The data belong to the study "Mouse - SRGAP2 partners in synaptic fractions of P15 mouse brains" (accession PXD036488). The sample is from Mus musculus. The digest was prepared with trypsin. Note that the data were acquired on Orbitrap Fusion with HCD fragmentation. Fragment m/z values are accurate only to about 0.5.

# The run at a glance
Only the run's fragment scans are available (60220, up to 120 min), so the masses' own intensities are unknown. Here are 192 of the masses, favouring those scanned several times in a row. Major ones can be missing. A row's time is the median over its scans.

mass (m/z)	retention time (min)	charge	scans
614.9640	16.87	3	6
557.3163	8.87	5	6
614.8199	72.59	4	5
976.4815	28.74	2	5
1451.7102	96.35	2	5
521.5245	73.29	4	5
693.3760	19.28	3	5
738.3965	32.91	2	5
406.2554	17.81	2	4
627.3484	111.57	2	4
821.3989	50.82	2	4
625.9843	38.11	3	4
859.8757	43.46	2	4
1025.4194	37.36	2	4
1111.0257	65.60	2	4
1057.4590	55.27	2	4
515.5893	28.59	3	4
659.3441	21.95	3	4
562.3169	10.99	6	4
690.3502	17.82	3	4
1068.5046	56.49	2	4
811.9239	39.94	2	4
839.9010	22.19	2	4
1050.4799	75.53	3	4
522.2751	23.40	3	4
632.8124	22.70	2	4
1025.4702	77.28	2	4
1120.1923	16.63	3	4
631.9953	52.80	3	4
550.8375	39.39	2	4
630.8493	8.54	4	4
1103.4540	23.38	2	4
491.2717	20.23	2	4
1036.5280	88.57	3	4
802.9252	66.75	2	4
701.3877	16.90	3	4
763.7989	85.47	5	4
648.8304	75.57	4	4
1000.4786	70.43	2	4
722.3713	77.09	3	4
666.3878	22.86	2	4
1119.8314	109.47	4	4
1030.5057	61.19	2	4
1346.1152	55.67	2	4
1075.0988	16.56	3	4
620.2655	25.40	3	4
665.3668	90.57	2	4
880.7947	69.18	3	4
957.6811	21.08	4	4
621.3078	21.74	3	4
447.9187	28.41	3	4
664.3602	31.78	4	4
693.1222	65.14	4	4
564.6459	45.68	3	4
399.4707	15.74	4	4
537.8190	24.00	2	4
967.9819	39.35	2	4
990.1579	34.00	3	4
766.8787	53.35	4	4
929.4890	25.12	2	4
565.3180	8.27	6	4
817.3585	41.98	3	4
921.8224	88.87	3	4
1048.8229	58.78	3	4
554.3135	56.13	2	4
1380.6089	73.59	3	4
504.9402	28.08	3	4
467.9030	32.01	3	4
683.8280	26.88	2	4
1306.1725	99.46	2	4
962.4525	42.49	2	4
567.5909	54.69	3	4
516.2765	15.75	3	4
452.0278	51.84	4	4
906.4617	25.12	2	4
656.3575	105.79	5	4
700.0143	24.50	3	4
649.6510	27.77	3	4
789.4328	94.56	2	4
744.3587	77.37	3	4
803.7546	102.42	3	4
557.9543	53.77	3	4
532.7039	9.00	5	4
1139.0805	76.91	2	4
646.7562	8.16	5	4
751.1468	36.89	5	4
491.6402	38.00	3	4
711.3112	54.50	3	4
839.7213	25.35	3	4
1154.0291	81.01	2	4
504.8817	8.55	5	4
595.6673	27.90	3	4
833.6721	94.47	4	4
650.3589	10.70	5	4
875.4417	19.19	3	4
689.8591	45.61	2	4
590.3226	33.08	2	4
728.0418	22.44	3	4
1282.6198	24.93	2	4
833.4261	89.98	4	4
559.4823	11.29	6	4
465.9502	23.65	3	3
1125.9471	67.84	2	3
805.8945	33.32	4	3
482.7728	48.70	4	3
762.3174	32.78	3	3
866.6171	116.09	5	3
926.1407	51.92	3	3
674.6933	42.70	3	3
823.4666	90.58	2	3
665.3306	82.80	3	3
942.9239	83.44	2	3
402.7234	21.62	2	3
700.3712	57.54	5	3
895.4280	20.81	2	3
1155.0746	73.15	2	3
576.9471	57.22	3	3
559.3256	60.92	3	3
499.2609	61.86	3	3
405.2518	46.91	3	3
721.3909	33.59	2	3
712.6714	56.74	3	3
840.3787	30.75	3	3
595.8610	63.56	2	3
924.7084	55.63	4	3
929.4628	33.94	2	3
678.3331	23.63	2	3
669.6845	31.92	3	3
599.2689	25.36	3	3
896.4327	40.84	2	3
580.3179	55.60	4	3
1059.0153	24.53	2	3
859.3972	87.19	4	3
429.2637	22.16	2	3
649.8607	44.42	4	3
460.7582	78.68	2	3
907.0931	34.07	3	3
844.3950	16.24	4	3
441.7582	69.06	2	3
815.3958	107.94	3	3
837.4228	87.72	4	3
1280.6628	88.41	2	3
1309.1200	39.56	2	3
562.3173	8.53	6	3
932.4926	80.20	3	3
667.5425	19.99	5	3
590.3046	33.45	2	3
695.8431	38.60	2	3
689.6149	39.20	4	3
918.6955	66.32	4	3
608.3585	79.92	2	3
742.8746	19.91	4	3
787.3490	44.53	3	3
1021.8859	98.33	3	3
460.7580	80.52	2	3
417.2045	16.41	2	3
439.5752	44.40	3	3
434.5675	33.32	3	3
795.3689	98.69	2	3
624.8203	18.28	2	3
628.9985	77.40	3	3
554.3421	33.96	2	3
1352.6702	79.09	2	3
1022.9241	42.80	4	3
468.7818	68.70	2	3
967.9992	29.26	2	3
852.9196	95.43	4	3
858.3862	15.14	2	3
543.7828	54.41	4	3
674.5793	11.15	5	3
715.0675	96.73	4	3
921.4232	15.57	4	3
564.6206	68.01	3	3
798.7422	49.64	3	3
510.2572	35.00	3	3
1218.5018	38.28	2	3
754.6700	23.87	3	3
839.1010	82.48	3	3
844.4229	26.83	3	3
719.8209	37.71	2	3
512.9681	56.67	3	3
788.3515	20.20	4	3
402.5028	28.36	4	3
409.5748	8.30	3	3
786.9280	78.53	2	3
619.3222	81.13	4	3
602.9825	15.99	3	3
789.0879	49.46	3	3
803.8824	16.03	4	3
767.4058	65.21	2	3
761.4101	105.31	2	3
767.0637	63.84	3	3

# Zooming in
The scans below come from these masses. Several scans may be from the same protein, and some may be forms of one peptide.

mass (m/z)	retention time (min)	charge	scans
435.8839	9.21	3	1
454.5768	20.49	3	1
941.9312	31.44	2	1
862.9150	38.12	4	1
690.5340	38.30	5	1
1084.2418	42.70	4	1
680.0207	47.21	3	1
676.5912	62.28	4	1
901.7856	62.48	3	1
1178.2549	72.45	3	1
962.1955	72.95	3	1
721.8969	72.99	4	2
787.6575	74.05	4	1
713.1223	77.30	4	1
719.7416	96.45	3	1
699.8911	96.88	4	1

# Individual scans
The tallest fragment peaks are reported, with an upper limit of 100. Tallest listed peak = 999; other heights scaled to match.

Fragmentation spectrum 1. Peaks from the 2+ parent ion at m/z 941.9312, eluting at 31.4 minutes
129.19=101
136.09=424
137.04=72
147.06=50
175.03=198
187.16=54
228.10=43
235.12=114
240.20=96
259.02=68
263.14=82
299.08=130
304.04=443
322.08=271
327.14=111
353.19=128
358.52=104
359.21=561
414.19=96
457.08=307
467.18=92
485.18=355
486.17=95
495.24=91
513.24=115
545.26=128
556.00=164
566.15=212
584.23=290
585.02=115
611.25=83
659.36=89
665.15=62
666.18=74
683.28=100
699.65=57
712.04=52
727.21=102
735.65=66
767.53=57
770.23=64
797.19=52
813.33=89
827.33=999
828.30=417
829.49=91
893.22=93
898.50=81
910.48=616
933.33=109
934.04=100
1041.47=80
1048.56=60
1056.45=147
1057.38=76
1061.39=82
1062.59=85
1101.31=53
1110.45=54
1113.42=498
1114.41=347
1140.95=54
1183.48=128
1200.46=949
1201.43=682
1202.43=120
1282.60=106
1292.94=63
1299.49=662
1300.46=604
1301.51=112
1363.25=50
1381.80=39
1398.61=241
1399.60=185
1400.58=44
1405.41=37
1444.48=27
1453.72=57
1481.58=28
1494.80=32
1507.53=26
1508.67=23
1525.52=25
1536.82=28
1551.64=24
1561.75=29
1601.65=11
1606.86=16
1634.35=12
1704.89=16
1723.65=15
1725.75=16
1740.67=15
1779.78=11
Ion assignments: 175.03 = y1 +R; 359.21 = y3 +PS; 545.26 = y5 +GE; 659.36 = y6 +N; 1113.42 = y11; 1200.46 = y12 +S; 1299.49 = y13 +V; 1398.61 = y14 +V; 1561.75 = y15 +Y; 322.08 = b3 +ASY; 485.18 = b4 +Y; 584.23 = b5 +V; 683.28 = b6 +V; 770.23 = b7 +S; 1183.48 = y12-NH3; 1282.60 = y13-NH3; 304.04 = b3-H2O; 467.18 = b4-H2O; 566.15 = b5-H2O; 665.15 = b6-H2O; 1507.53 = b15-NH3; 457.08 = a4; 827.33 = y8 or b8; 1056.45 = y10 or b10; 136.09 = Imm-Y; 486.17 = b4 iso1; 1114.41 = y11 iso1; 1201.43 = y12 iso1; 1300.46 = y13 iso1; 1399.60 = y14 iso1; 1508.67 = b15-NH3 iso1
Best hit: ASYYVVSGNDPANGEPSR
Confidence in the match: 99%

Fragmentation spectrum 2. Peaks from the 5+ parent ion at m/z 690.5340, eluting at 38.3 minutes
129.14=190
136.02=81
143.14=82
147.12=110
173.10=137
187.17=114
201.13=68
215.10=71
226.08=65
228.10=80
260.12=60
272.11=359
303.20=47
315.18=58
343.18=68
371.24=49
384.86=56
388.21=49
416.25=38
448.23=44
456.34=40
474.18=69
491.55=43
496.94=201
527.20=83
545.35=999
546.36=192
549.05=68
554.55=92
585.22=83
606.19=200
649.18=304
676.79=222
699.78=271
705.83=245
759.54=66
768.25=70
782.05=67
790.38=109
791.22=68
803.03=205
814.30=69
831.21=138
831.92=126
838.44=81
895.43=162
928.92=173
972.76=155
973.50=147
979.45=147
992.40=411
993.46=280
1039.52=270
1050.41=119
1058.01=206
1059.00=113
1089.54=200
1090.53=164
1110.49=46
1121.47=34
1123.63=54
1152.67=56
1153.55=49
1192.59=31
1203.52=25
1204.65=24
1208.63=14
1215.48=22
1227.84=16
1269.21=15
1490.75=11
Ion assignments: 147.12 = y1 +K; 260.12 = y5++; 838.44 = y8 +FAT; 895.43 = y9 +G; 992.40 = y10 +P; 496.94 = y10++; 1089.54 = y11 +P; 545.35 = y11++; 1203.52 = y12 +N; 226.08 = b2 +KP; 491.55 = b9++; 1490.75 = b14; 803.03 = b15++ +N; 606.19 = b18+++ +GPG; 972.76 = b19++ +E; 649.18 = b19+++; 1123.63 = b22++ +TSL; 129.14 = y1-H2O; 1058.01 = b21-H2O++; 993.46 = y10 iso1; 1090.53 = y11 iso1; 1204.65 = y12 iso1
Best hit: KPSPFLSHSGDHEANGPGETSLNPPGFATATAEK
Confidence in the match: 99%

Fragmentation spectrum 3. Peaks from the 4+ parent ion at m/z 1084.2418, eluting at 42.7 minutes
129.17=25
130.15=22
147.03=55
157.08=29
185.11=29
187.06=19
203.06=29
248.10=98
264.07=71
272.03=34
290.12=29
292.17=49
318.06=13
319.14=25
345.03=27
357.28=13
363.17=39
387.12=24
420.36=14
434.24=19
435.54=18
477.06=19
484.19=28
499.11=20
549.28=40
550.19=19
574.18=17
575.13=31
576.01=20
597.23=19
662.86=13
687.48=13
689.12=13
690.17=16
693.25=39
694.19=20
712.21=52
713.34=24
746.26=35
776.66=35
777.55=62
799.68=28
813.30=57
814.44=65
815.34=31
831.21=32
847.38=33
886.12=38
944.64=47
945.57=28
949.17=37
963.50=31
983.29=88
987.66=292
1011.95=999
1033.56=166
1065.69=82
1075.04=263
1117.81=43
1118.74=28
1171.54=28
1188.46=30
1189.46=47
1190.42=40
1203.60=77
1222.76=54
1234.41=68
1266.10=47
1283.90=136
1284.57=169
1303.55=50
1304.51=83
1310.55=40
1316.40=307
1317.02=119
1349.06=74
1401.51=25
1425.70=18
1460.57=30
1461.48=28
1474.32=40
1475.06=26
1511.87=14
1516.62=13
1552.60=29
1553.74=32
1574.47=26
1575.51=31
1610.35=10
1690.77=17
Ion assignments: 147.03 = y1 +K; 248.10 = y2 +T; 363.17 = y3 +D; 693.25 = y6 +SWG; 1065.69 = y9 +QED; 1552.60 = y13; 1474.32 = y25++; 1316.40 = y36+++; 203.06 = b2 +MA; 290.12 = b3 +S; 387.12 = b4 +P; 484.19 = b5 +P; 185.11 = b2-H2O; 272.03 = b3-H2O; 983.29 = y25+++ or b20-H2O++; 1283.90 = y22++ or y35+++; 694.19 = y6 iso1; 1553.74 = y13 iso1
Best hit: MASPPPSGPPSAAHTPFHQSPVEEKSEPQDFQEDSWGDTK via the M+1 peak
Confidence in the match: 90%

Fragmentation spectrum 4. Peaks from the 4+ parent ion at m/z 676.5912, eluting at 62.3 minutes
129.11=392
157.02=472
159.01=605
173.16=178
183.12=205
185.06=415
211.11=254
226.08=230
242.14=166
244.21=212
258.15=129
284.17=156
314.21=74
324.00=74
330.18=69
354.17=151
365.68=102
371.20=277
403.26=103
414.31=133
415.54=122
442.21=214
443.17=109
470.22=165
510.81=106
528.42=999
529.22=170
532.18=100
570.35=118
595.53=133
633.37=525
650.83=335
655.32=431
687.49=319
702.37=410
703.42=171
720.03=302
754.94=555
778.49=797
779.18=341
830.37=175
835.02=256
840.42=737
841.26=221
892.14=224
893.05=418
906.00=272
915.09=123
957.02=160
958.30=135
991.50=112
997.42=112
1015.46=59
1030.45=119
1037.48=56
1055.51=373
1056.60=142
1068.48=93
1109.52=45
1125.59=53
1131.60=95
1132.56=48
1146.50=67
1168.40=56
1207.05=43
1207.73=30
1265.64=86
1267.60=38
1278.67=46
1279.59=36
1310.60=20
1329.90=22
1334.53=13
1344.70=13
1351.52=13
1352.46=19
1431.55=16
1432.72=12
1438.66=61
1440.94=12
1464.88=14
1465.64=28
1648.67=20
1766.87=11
Ion assignments: 403.26 = y3 +VER; 532.18 = y4 +E; 702.37 = y6 +GL; 830.37 = y7 +K; 1055.51 = y9 +PQ; 528.42 = y9++; 633.37 = y11++ +PL; 893.05 = y15++; 957.02 = y16++ +K; 1131.60 = y19++ +SDF; 754.94 = y19+++; 778.49 = y20+++ +A; 840.42 = y21+++ +W; 185.06 = b2 +SP; 371.20 = b3 +W; 442.21 = b4 +A; 655.32 = b11++; 1438.66 = b12 +E; 720.03 = b12++; 1648.67 = b14 +PL; 1037.48 = y9-H2O; 354.17 = b3-NH3; 414.31 = a4; 157.02 = a2 or y1-H2O; 687.49 = y17+++ or b18+++; 1030.45 = y17++ or b18++; 159.01 = Imm-W; 703.42 = y6 iso1; 1056.60 = y9 iso1
Best hit: SPWASDFKDFQEPLPQKGLEVER
Confidence in the match: 99%

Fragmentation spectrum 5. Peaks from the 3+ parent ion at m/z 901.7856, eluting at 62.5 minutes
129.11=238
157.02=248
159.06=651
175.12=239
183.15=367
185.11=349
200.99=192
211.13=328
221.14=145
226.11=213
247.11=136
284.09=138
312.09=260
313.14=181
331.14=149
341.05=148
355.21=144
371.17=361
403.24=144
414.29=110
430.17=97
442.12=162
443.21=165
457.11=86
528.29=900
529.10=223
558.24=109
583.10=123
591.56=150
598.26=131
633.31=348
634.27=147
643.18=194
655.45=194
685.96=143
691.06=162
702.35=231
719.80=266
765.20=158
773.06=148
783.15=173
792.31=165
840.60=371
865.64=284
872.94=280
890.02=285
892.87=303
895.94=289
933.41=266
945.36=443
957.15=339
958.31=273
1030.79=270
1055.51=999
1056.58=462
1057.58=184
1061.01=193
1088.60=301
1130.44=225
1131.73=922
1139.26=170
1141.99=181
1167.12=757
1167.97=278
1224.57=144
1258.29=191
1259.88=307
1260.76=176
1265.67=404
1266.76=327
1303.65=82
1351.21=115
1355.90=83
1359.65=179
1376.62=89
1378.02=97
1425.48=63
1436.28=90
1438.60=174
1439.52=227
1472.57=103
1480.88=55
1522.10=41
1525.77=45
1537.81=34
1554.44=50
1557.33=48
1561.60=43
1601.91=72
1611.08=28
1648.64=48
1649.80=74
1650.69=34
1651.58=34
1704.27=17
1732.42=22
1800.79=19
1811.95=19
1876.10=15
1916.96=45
Same neutral mass as scan 4, in a different charge state and at about the same time. The peaks in common include scan 4's y6, y9, y9++, y11++, y15++, y16++, y19++ and y21+++.
Ion assignments: 175.12 = y1 +R; 403.24 = y3 +VE; 702.35 = y6 +GLE; 1055.51 = y9 +PQK; 528.29 = y9++; 1265.67 = y11 +PL; 633.31 = y11++; 892.87 = y15++; 957.15 = y16++ +K; 1030.79 = y17++ +F; 1131.73 = y19++ +SD; 1167.12 = y20++ +A; 1259.88 = y21++ +W; 840.60 = y21+++; 185.11 = b2 +SP; 371.17 = b3 +W; 442.12 = b4 +A; 591.56 = b10++; 655.45 = b11++ +Q; 1438.60 = b12 +E; 719.80 = b12++; 1648.64 = b14 +PL; 1141.99 = b20-H2O++; 157.02 = a2; 895.94 = p-H2O+++; 159.06 = Imm-W; 1056.58 = y9 iso1; 1266.76 = y11 iso1
Best hit: SPWASDFKDFQEPLPQKGLEVER
Confidence in the match: 99%

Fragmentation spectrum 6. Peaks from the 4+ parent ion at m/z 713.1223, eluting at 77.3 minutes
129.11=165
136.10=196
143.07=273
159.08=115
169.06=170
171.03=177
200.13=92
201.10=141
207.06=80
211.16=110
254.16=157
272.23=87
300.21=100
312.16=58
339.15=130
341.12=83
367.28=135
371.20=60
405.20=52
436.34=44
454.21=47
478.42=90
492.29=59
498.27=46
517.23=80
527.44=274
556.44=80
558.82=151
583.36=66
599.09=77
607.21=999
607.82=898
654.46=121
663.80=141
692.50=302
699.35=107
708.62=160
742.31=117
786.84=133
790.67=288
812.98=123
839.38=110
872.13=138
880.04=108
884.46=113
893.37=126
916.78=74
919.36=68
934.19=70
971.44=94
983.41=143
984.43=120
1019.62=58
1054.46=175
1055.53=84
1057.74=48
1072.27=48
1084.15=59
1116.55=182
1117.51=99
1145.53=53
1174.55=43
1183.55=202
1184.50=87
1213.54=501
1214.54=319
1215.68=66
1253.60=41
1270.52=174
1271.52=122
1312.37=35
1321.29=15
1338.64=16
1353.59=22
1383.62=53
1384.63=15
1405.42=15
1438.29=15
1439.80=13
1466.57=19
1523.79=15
Ion assignments: 517.23 = y4; 1019.62 = y8; 1116.55 = y9 +P; 558.82 = y9++; 1213.54 = y10 +P; 607.21 = y10++; 663.80 = y11++ +L; 1383.62 = y12 +G; 692.50 = y12++; 742.31 = y13++ +V; 790.67 = y14++ +P; 556.44 = y15+++ +S; 934.19 = y17++ +AE; 171.03 = b2 +GL; 300.21 = b3 +E; 200.13 = b4++ +V; 983.41 = b8; 492.29 = b8++; 1054.46 = b9 +A; 1183.55 = b10 +E; 1270.52 = b11 +S; 1523.79 = b14 +PVG; 1253.60 = b11-NH3; 971.44 = b18-H2O++; 143.07 = a2; 708.62 = p-H2O++++; 159.08 = Imm-W; 1055.53 = b9 iso1; 1117.51 = y9 iso1; 1184.50 = b10 iso1; 1214.54 = y10 iso1; 1271.52 = b11 iso1; 1384.63 = y12 iso1
Best hit: GLEVERWLAESPVGLPPEEEDKLTR
Confidence in the match: 99%

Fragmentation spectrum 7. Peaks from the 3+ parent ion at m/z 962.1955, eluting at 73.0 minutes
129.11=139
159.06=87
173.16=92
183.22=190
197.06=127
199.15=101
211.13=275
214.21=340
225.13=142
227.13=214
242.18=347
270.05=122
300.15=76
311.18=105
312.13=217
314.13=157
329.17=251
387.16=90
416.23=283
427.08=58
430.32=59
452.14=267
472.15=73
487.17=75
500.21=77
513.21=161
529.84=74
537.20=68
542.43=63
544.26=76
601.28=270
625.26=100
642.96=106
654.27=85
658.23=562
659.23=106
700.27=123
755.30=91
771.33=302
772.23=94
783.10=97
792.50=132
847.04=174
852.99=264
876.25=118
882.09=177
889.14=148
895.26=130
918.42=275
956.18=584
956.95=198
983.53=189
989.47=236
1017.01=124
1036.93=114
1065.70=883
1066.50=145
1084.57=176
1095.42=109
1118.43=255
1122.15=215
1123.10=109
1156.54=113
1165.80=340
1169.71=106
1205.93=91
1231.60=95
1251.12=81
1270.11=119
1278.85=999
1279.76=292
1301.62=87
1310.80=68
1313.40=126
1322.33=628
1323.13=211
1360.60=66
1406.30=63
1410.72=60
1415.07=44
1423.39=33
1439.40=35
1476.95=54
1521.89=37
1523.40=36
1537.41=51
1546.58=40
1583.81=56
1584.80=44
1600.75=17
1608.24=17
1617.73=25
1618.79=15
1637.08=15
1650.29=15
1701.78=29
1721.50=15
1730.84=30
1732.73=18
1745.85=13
Ion assignments: 513.21 = y5; 1084.57 = y10; 642.96 = y12++ +SL; 792.50 = y15++ +GEL; 1730.84 = y16 +F; 658.23 = y18+++ +LQ; 1036.93 = y19++ +T; 1065.70 = y20++ +G; 1122.15 = y21++ +L; 1165.80 = y22++ +S; 1278.85 = y24++ +PE; 852.99 = y24+++; 1322.33 = y25++ +S; 882.09 = y25+++; 242.18 = b2 +QL; 329.17 = b3 +S; 755.30 = b7; 1301.62 = b12; 1600.75 = b15 +GEL; 129.11 = y1-H2O; 1313.40 = y25-H2O++; 225.13 = b2-NH3; 311.18 = b3-H2O; 312.13 = b3-NH3; 537.20 = b5-H2O; 625.26 = b6-NH3; 214.21 = a2; 956.18 = p-H2O+++
Best hit: QLSPESLGTLQFGELSLGKEEKGPLVK
Confidence in the match: 90%

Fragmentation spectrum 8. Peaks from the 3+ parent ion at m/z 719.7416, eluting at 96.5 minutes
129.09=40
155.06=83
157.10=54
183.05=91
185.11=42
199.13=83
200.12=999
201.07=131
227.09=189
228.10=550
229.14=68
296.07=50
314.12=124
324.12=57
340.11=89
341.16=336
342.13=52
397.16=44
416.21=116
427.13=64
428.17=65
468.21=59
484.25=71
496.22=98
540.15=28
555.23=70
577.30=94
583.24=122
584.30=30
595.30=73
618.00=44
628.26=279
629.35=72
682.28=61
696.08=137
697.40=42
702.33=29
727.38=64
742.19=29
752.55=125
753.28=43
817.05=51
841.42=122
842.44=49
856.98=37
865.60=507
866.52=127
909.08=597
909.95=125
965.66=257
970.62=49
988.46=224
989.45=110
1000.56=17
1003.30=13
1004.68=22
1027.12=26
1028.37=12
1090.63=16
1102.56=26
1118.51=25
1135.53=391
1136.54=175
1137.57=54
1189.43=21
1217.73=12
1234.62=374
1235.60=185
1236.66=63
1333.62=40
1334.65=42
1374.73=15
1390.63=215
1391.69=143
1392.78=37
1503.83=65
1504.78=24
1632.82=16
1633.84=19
Ion assignments: 416.21 = y3 +KLR; 628.26 = y5 +PD; 727.38 = y6 +V; 841.42 = y7 +N; 988.46 = y8 +F; 1135.53 = y9 +F; 1234.62 = y10 +V; 618.00 = y10++; 1333.62 = y11 +V; 1390.63 = y12 +G; 696.08 = y12++; 1503.83 = y13 +L; 752.55 = y13++; 1632.82 = y14 +E; 817.05 = y14++; 865.60 = y15++ +P; 577.30 = y15+++; 909.08 = y16++ +S; 965.66 = y17++ +I; 228.10 = b2 +NL; 341.16 = b3 +I; 428.17 = b4 +S; 157.10 = y1-H2O; 1118.51 = y9-NH3; 324.12 = b3-NH3; 200.12 = a2; 496.22 = y13-H2O+++ or y13-NH3+++; 629.35 = y5 iso1; 842.44 = y7 iso1; 989.45 = y8 iso1; 1136.54 = y9 iso1; 1235.60 = y10 iso1; 1334.65 = y11 iso1; 1391.69 = y12 iso1; 1504.78 = y13 iso1; 1633.84 = y14 iso1
Best hit: NLISPELGVVFFNVPDKLR
Confidence in the match: 99%

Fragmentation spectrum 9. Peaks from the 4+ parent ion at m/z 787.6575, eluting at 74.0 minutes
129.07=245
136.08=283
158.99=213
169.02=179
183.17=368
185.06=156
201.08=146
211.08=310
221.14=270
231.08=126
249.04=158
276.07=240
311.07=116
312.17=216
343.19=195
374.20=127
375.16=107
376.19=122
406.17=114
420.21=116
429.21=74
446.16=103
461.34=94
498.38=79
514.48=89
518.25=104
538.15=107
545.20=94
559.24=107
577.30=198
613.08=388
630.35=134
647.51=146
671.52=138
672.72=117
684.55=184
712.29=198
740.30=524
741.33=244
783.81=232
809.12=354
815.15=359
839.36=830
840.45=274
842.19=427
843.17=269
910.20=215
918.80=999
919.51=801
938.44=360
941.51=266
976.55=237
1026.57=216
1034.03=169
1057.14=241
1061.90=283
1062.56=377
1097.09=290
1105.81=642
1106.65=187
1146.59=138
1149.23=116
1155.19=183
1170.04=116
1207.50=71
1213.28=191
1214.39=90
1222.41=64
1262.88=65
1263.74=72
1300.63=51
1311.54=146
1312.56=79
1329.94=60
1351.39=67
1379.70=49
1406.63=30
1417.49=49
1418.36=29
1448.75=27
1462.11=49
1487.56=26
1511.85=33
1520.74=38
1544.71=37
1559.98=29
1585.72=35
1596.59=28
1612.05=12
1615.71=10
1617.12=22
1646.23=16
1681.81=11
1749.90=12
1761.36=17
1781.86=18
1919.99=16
Ion assignments: 446.16 = y4; 559.24 = y5 +L; 630.35 = y6 +A; 918.80 = y18++; 613.08 = y18+++; 976.55 = y19++ +D; 1061.90 = y21++ +GN; 1105.81 = y22++ +S; 1155.19 = y23++ +V; 577.30 = b5; 740.30 = b6 +Y; 839.36 = b7 +V; 420.21 = b7++; 938.44 = b8 +V; 1311.54 = b12; 429.21 = y4-NH3; 712.29 = a6; 129.07 = y1-H2O or b2++; 136.08 = Imm-Y; 741.33 = b6 iso1; 840.45 = b7 iso1; 1312.56 = b12 iso1
Best hit: VRASYYVVSGNDPANGEPSRAVLDALLEGK
Confidence in the match: 90%

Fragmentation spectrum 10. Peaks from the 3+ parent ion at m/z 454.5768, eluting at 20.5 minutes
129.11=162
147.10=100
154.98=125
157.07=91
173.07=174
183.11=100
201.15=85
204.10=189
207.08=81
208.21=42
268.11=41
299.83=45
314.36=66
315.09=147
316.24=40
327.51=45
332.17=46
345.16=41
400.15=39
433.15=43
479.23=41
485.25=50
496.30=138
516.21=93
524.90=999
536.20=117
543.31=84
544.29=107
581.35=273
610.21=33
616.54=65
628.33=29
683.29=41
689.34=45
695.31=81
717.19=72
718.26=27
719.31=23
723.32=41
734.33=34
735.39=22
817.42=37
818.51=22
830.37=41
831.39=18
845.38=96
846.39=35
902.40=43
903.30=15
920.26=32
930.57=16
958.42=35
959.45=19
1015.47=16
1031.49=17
Ion assignments: 147.10 = y1 +K; 204.10 = y2 +G; 332.17 = y3 +Q; 479.23 = y4 +F; 536.20 = y5 +G; 496.30 = y9++; 524.90 = y10++ +G; 581.35 = y11++ +L; 201.15 = b2 +EA; 129.11 = y1-H2O; 315.09 = y3-NH3; 183.11 = b2-H2O; 695.31 = b7-H2O; 173.07 = a2
Best hit: EALGGRELGFQGK
Confidence in the match: 99%

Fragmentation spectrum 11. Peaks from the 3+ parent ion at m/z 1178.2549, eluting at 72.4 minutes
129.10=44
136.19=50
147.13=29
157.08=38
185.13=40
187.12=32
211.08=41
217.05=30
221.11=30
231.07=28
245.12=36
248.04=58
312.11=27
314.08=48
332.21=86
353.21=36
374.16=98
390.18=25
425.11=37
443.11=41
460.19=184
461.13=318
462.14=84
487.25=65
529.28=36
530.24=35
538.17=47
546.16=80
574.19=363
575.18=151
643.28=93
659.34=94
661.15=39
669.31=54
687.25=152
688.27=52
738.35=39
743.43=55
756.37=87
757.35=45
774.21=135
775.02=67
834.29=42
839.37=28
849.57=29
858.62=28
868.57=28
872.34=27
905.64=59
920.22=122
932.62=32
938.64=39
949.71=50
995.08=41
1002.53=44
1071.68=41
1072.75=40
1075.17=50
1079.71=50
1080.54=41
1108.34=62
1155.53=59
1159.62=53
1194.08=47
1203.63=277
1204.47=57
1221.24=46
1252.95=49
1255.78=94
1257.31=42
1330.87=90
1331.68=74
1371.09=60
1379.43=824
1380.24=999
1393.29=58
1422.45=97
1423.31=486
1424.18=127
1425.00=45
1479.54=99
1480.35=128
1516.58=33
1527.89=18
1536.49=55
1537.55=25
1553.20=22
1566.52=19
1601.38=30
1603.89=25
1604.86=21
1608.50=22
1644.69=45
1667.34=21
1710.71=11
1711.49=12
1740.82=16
Ion assignments: 147.13 = y1 +K; 248.04 = y2 +T; 460.19 = y4 +PD; 743.43 = y7 +SPV; 872.34 = y8 +E; 1155.53 = y11 +PGQ[Deamidated]; 1203.63 = y23++; 1379.43 = y27++; 920.22 = y27+++; 1423.31 = y28++ +S; 1479.54 = y29++ +I; 185.13 = b2 +SP; 332.21 = b3 +F; 461.13 = b4 +E; 574.19 = b5 +I; 687.25 = b6 +I; 774.21 = b7 +S; 129.10 = y1-H2O; 314.08 = b3-H2O; 669.31 = b6-H2O; 756.37 = b7-H2O; 157.08 = a2; 546.16 = a5; 659.34 = a6; 1330.87 = b26++ or y26++; 462.14 = b4 iso1; 575.18 = b5 iso1; 688.27 = b6 iso1; 757.35 = b7-H2O iso1; 775.02 = b7 iso1
Best hit: SPFEIISPPASPPEMTGQRVPSAPGQ[Deamidated]ESPVPDTK via the M+1 peak
Confidence in the match: 70%
Lower-ranked matches: SPFEIISPPASPPEMTGQ[Deamidated]RVPSAPGQESPVPDTK via the M+1 peak (15%)

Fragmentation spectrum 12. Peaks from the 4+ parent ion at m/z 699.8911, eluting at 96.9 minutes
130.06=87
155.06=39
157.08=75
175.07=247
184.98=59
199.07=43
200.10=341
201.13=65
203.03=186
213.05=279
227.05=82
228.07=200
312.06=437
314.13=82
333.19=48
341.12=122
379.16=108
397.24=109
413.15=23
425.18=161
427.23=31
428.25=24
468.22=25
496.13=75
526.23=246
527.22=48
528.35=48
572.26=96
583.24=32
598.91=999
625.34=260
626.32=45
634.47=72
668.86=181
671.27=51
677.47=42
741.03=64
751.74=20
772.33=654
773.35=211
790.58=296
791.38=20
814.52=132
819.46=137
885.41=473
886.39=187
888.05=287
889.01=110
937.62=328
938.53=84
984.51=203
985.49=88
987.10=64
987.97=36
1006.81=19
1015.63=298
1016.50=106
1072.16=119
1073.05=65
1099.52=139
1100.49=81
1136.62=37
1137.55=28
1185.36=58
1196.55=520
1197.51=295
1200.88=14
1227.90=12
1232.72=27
Relative to scan 8, this peptide measures about 639.33 Da heavier. Recurring here: scan 8's b2 and b3. Shifted by that mass, divided by the ion's charge: scan 8's y10++ to 937.62 (y16++ here), y12++ to 1015.63 (y18++ here), y13++ to 1072.16 (y19++ here), y14++ to 1136.62 (y20++ here), y15++ to 1185.36 (y21++ here).
Ion assignments: 175.07 = y1 +R; 333.19 = y3 +AS; 634.47 = y11++; 741.03 = y13++ +NV; 888.05 = y15++ +FF; 937.62 = y16++ +V; 987.10 = y17++ +V; 1015.63 = y18++ +G; 677.47 = y18+++; 1072.16 = y19++ +L; 1136.62 = y20++ +E; 1185.36 = y21++ +P; 790.58 = y21+++; 819.46 = y22+++ +S; 228.07 = b2 +NL; 341.12 = b3 +I; 1232.72 = b22++; 157.08 = y1-H2O; 200.10 = a2; 625.34 = y16+++ or y11-H2O++; 814.52 = y7 or y14++
Best hit: NLISPELGVVFFNVPDKLRLPDASR
Confidence in the match: 99%

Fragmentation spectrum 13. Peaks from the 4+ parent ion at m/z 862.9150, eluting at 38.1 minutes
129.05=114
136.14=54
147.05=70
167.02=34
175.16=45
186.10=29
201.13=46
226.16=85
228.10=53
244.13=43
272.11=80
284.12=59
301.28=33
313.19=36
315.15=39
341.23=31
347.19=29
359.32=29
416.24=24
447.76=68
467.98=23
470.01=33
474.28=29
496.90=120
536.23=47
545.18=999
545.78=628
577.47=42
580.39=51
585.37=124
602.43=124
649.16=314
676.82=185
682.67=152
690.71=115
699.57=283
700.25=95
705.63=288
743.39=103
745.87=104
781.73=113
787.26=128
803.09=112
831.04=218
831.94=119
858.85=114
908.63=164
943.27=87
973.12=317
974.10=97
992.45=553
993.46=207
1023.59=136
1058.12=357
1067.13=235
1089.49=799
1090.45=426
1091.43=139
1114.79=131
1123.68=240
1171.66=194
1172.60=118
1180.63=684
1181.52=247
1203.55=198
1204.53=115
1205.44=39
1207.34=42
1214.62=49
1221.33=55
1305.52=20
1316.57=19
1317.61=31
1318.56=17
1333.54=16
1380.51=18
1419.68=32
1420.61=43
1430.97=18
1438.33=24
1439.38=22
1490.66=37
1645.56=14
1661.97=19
Same neutral mass as scan 2, at another charge and at about the same time. The peaks in common include scan 2's b19+++, b22++, y1, y10, y10++, y11, y11++ and y12.
Ion assignments: 147.05 = y1 +K; 347.19 = y3 +AE; 992.45 = y10; 496.90 = y10++; 1089.49 = y11 +P; 545.18 = y11++; 1203.55 = y12 +N; 1316.57 = y13 +L; 226.16 = b2 +KP; 313.19 = b3 +S; 447.76 = b8++; 577.47 = b11++ +SGD; 1419.68 = b13 +HE; 1490.66 = b14 +A; 745.87 = b14++; 803.09 = b15++ +N; 908.63 = b18++ +GPG; 973.12 = b19++ +E; 649.16 = b19+++; 1023.59 = b20++ +T; 682.67 = b20+++; 1067.13 = b21++ +S; 1123.68 = b22++ +L; 1180.63 = b23++ +N; 129.05 = y1-H2O; 1058.12 = b21-H2O++; 1171.66 = b23-H2O++; 993.46 = y10 iso1; 1090.45 = y11 iso1; 1204.53 = y12 iso1
Best hit: KPSPFLSHSGDHEANGPGETSLNPPGFATATAEK
Confidence in the match: 99%

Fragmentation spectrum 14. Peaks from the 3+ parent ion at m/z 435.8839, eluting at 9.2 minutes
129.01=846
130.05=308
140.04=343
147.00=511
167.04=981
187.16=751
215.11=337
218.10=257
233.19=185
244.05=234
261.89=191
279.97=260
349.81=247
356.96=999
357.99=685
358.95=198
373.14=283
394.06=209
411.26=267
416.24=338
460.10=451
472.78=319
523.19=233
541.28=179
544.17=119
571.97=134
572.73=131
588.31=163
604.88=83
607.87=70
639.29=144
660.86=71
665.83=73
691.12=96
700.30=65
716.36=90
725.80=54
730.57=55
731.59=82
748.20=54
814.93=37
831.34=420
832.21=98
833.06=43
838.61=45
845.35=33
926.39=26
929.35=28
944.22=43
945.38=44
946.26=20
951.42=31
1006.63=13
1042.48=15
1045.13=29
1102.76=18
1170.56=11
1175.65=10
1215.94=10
Ion assignments: 147.00 = y1 +K; 373.14 = y3 +PE; 187.16 = y3++; 460.10 = y4 +S; 588.31 = y5 +K; 716.36 = y6 +Q; 831.34 = y7 +D; 416.24 = y7++; 944.22 = y8 +L; 472.78 = y8++; 523.19 = y9++ +T; 129.01 = y1-H2O; 349.81 = y6-H2O++; 926.39 = y8-H2O; 700.30 = b6-H2O; 832.21 = y7 iso1
Best hit: EMTLDQKSPEK
Confidence in the match: 99%

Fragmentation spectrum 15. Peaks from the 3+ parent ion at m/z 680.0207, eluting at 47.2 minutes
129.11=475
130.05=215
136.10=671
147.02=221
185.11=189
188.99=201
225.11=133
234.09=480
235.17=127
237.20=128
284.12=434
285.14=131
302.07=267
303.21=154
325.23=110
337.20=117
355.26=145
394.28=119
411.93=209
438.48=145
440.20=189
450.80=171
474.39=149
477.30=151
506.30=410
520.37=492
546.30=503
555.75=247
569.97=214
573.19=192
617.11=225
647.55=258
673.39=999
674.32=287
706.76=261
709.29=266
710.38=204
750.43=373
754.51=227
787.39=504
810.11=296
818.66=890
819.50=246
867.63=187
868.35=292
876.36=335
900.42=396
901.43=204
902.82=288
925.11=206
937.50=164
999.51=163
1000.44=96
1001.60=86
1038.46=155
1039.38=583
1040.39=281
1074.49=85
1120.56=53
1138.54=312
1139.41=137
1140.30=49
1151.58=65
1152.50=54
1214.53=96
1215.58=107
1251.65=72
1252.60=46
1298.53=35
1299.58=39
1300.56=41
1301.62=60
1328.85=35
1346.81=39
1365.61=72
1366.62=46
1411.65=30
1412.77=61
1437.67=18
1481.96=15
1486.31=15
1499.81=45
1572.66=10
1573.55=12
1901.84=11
Ion assignments: 147.02 = y1 +K; 234.09 = y2 +S; 477.30 = y4 +KD; 673.39 = y6 +PV; 337.20 = y6++; 787.39 = y7 +N; 394.28 = y7++; 900.42 = y8 +L; 450.80 = y8++; 999.51 = y9 +V; 188.99 = b2 +MG; 876.36 = b8; 1039.38 = b9 +Y; 520.37 = b9++; 1138.54 = b10 +V; 569.97 = b10++; 1251.65 = b11 +L; 1365.61 = b12 +N; 902.82 = b16++; 129.11 = y1-H2O; 1120.56 = b10-H2O; 937.50 = b17-H2O++; 136.10 = Imm-Y; 674.32 = y6 iso1; 901.43 = y8 iso1; 1000.44 = y9 iso1; 1040.39 = b9 iso1; 1139.41 = b10 iso1; 1252.60 = b11 iso1; 1366.62 = b12 iso1
Best hit: MGVGRLDM[Oxidation]YVLNPVKDSK
Confidence in the match: 90%
Lower-ranked matches: M[Oxidation]GVGRLDMYVLNPVKDSK (10%)
These differ only in where the modification sits.

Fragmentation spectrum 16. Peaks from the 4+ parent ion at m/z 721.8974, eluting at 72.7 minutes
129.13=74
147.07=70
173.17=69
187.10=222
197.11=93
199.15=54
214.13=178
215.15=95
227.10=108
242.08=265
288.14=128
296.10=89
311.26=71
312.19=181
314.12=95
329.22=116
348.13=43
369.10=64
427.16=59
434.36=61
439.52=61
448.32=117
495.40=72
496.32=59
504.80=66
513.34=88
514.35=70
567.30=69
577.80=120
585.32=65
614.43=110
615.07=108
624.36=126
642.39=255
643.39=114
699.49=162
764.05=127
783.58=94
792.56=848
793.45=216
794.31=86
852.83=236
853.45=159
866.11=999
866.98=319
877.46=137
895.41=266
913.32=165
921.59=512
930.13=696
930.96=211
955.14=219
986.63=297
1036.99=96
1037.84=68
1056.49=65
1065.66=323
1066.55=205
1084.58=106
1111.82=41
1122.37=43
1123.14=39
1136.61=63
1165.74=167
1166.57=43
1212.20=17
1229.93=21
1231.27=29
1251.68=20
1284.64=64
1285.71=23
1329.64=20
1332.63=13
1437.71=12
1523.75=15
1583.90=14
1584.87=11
Same neutral mass as scan 7, at another charge and at about the same time. Shared peaks include scan 7's b3, y5, y10, y15++, y19++, y20++, y22++ and y24+++.
Ion assignments: 147.07 = y1 +K; 513.34 = y5; 1084.58 = y10; 699.49 = y13++ +LSL; 764.05 = y14++ +E; 1583.90 = y15 +G; 792.56 = y15++; 866.11 = y16++ +F; 930.13 = y17++ +Q; 986.63 = y18++ +L; 1036.99 = y19++ +T; 1065.66 = y20++ +G; 1165.74 = y22++ +SL; 1229.93 = y23++ +E; 852.83 = y24+++ +P; 242.08 = b2 +QL; 329.22 = b3 +S; 642.39 = b6 +PES; 913.32 = b9 +LGT; 129.13 = y1-H2O; 495.40 = y5-H2O; 783.58 = y15-H2O++; 1056.49 = y20-H2O++; 311.26 = b3-H2O; 312.19 = b3-NH3; 895.41 = b9-H2O; 1136.61 = b11-H2O; 214.13 = a2; 577.80 = y16+++ or b11++; 624.36 = y6-NH3 or b6-H2O; 643.39 = b6 iso1; 1584.87 = y15 iso1
Best hit: QLSPESLGTLQFGELSLGKEEKGPLVK
Confidence in the match: 99%

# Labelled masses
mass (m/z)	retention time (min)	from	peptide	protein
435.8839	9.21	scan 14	EMTLDQKSPEK	Map1a
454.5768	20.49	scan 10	EALGGRELGFQGK	Map1a
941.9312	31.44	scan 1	ASYYVVSGNDPANGEPSR	Map1a
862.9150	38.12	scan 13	KPSPFLSHSGDHEANGPGETSLNPPGFATATAEK	Map1a
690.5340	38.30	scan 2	KPSPFLSHSGDHEANGPGETSLNPPGFATATAEK	Map1a
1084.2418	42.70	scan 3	MASPPPSGPPSAAHTPFHQSPVEEKSEPQDFQEDSWGDTK via the M+1 peak	Map1a
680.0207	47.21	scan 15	MGVGRLDM[Oxidation]YVLNPVKDSK (site uncertain)	Map1a
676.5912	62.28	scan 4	SPWASDFKDFQEPLPQKGLEVER	Map1a
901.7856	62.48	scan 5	SPWASDFKDFQEPLPQKGLEVER	Map1a
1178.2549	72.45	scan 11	SPFEIISPPASPPEMTGQRVPSAPGQ[Deamidated]ESPVPDTK via the M+1 peak (uncertain)	Map1a
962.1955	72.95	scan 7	QLSPESLGTLQFGELSLGKEEKGPLVK	Map1a
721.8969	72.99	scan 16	QLSPESLGTLQFGELSLGKEEKGPLVK	Map1a
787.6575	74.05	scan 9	VRASYYVVSGNDPANGEPSRAVLDALLEGK	Map1a
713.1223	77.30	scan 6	GLEVERWLAESPVGLPPEEEDKLTR	Map1a
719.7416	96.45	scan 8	NLISPELGVVFFNVPDKLR	Map1a
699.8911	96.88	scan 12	NLISPELGVVFFNVPDKLRLPDASR	Map1a

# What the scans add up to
- Scans 1, 2, 3, 4, 5, 6, 7, 8, 9, 10, 11, 12, 13, 14, 15 and 16: 13 peptides of Microtubule-associated protein 1A (Map1a, Q9QYR6). These scans cover residues 126-150, 193-210, 696-708, 989-1028, 1203-1229, 1573-1583, 1720-1795, 2324-2357 and 2688-2717 of its 2776 residues.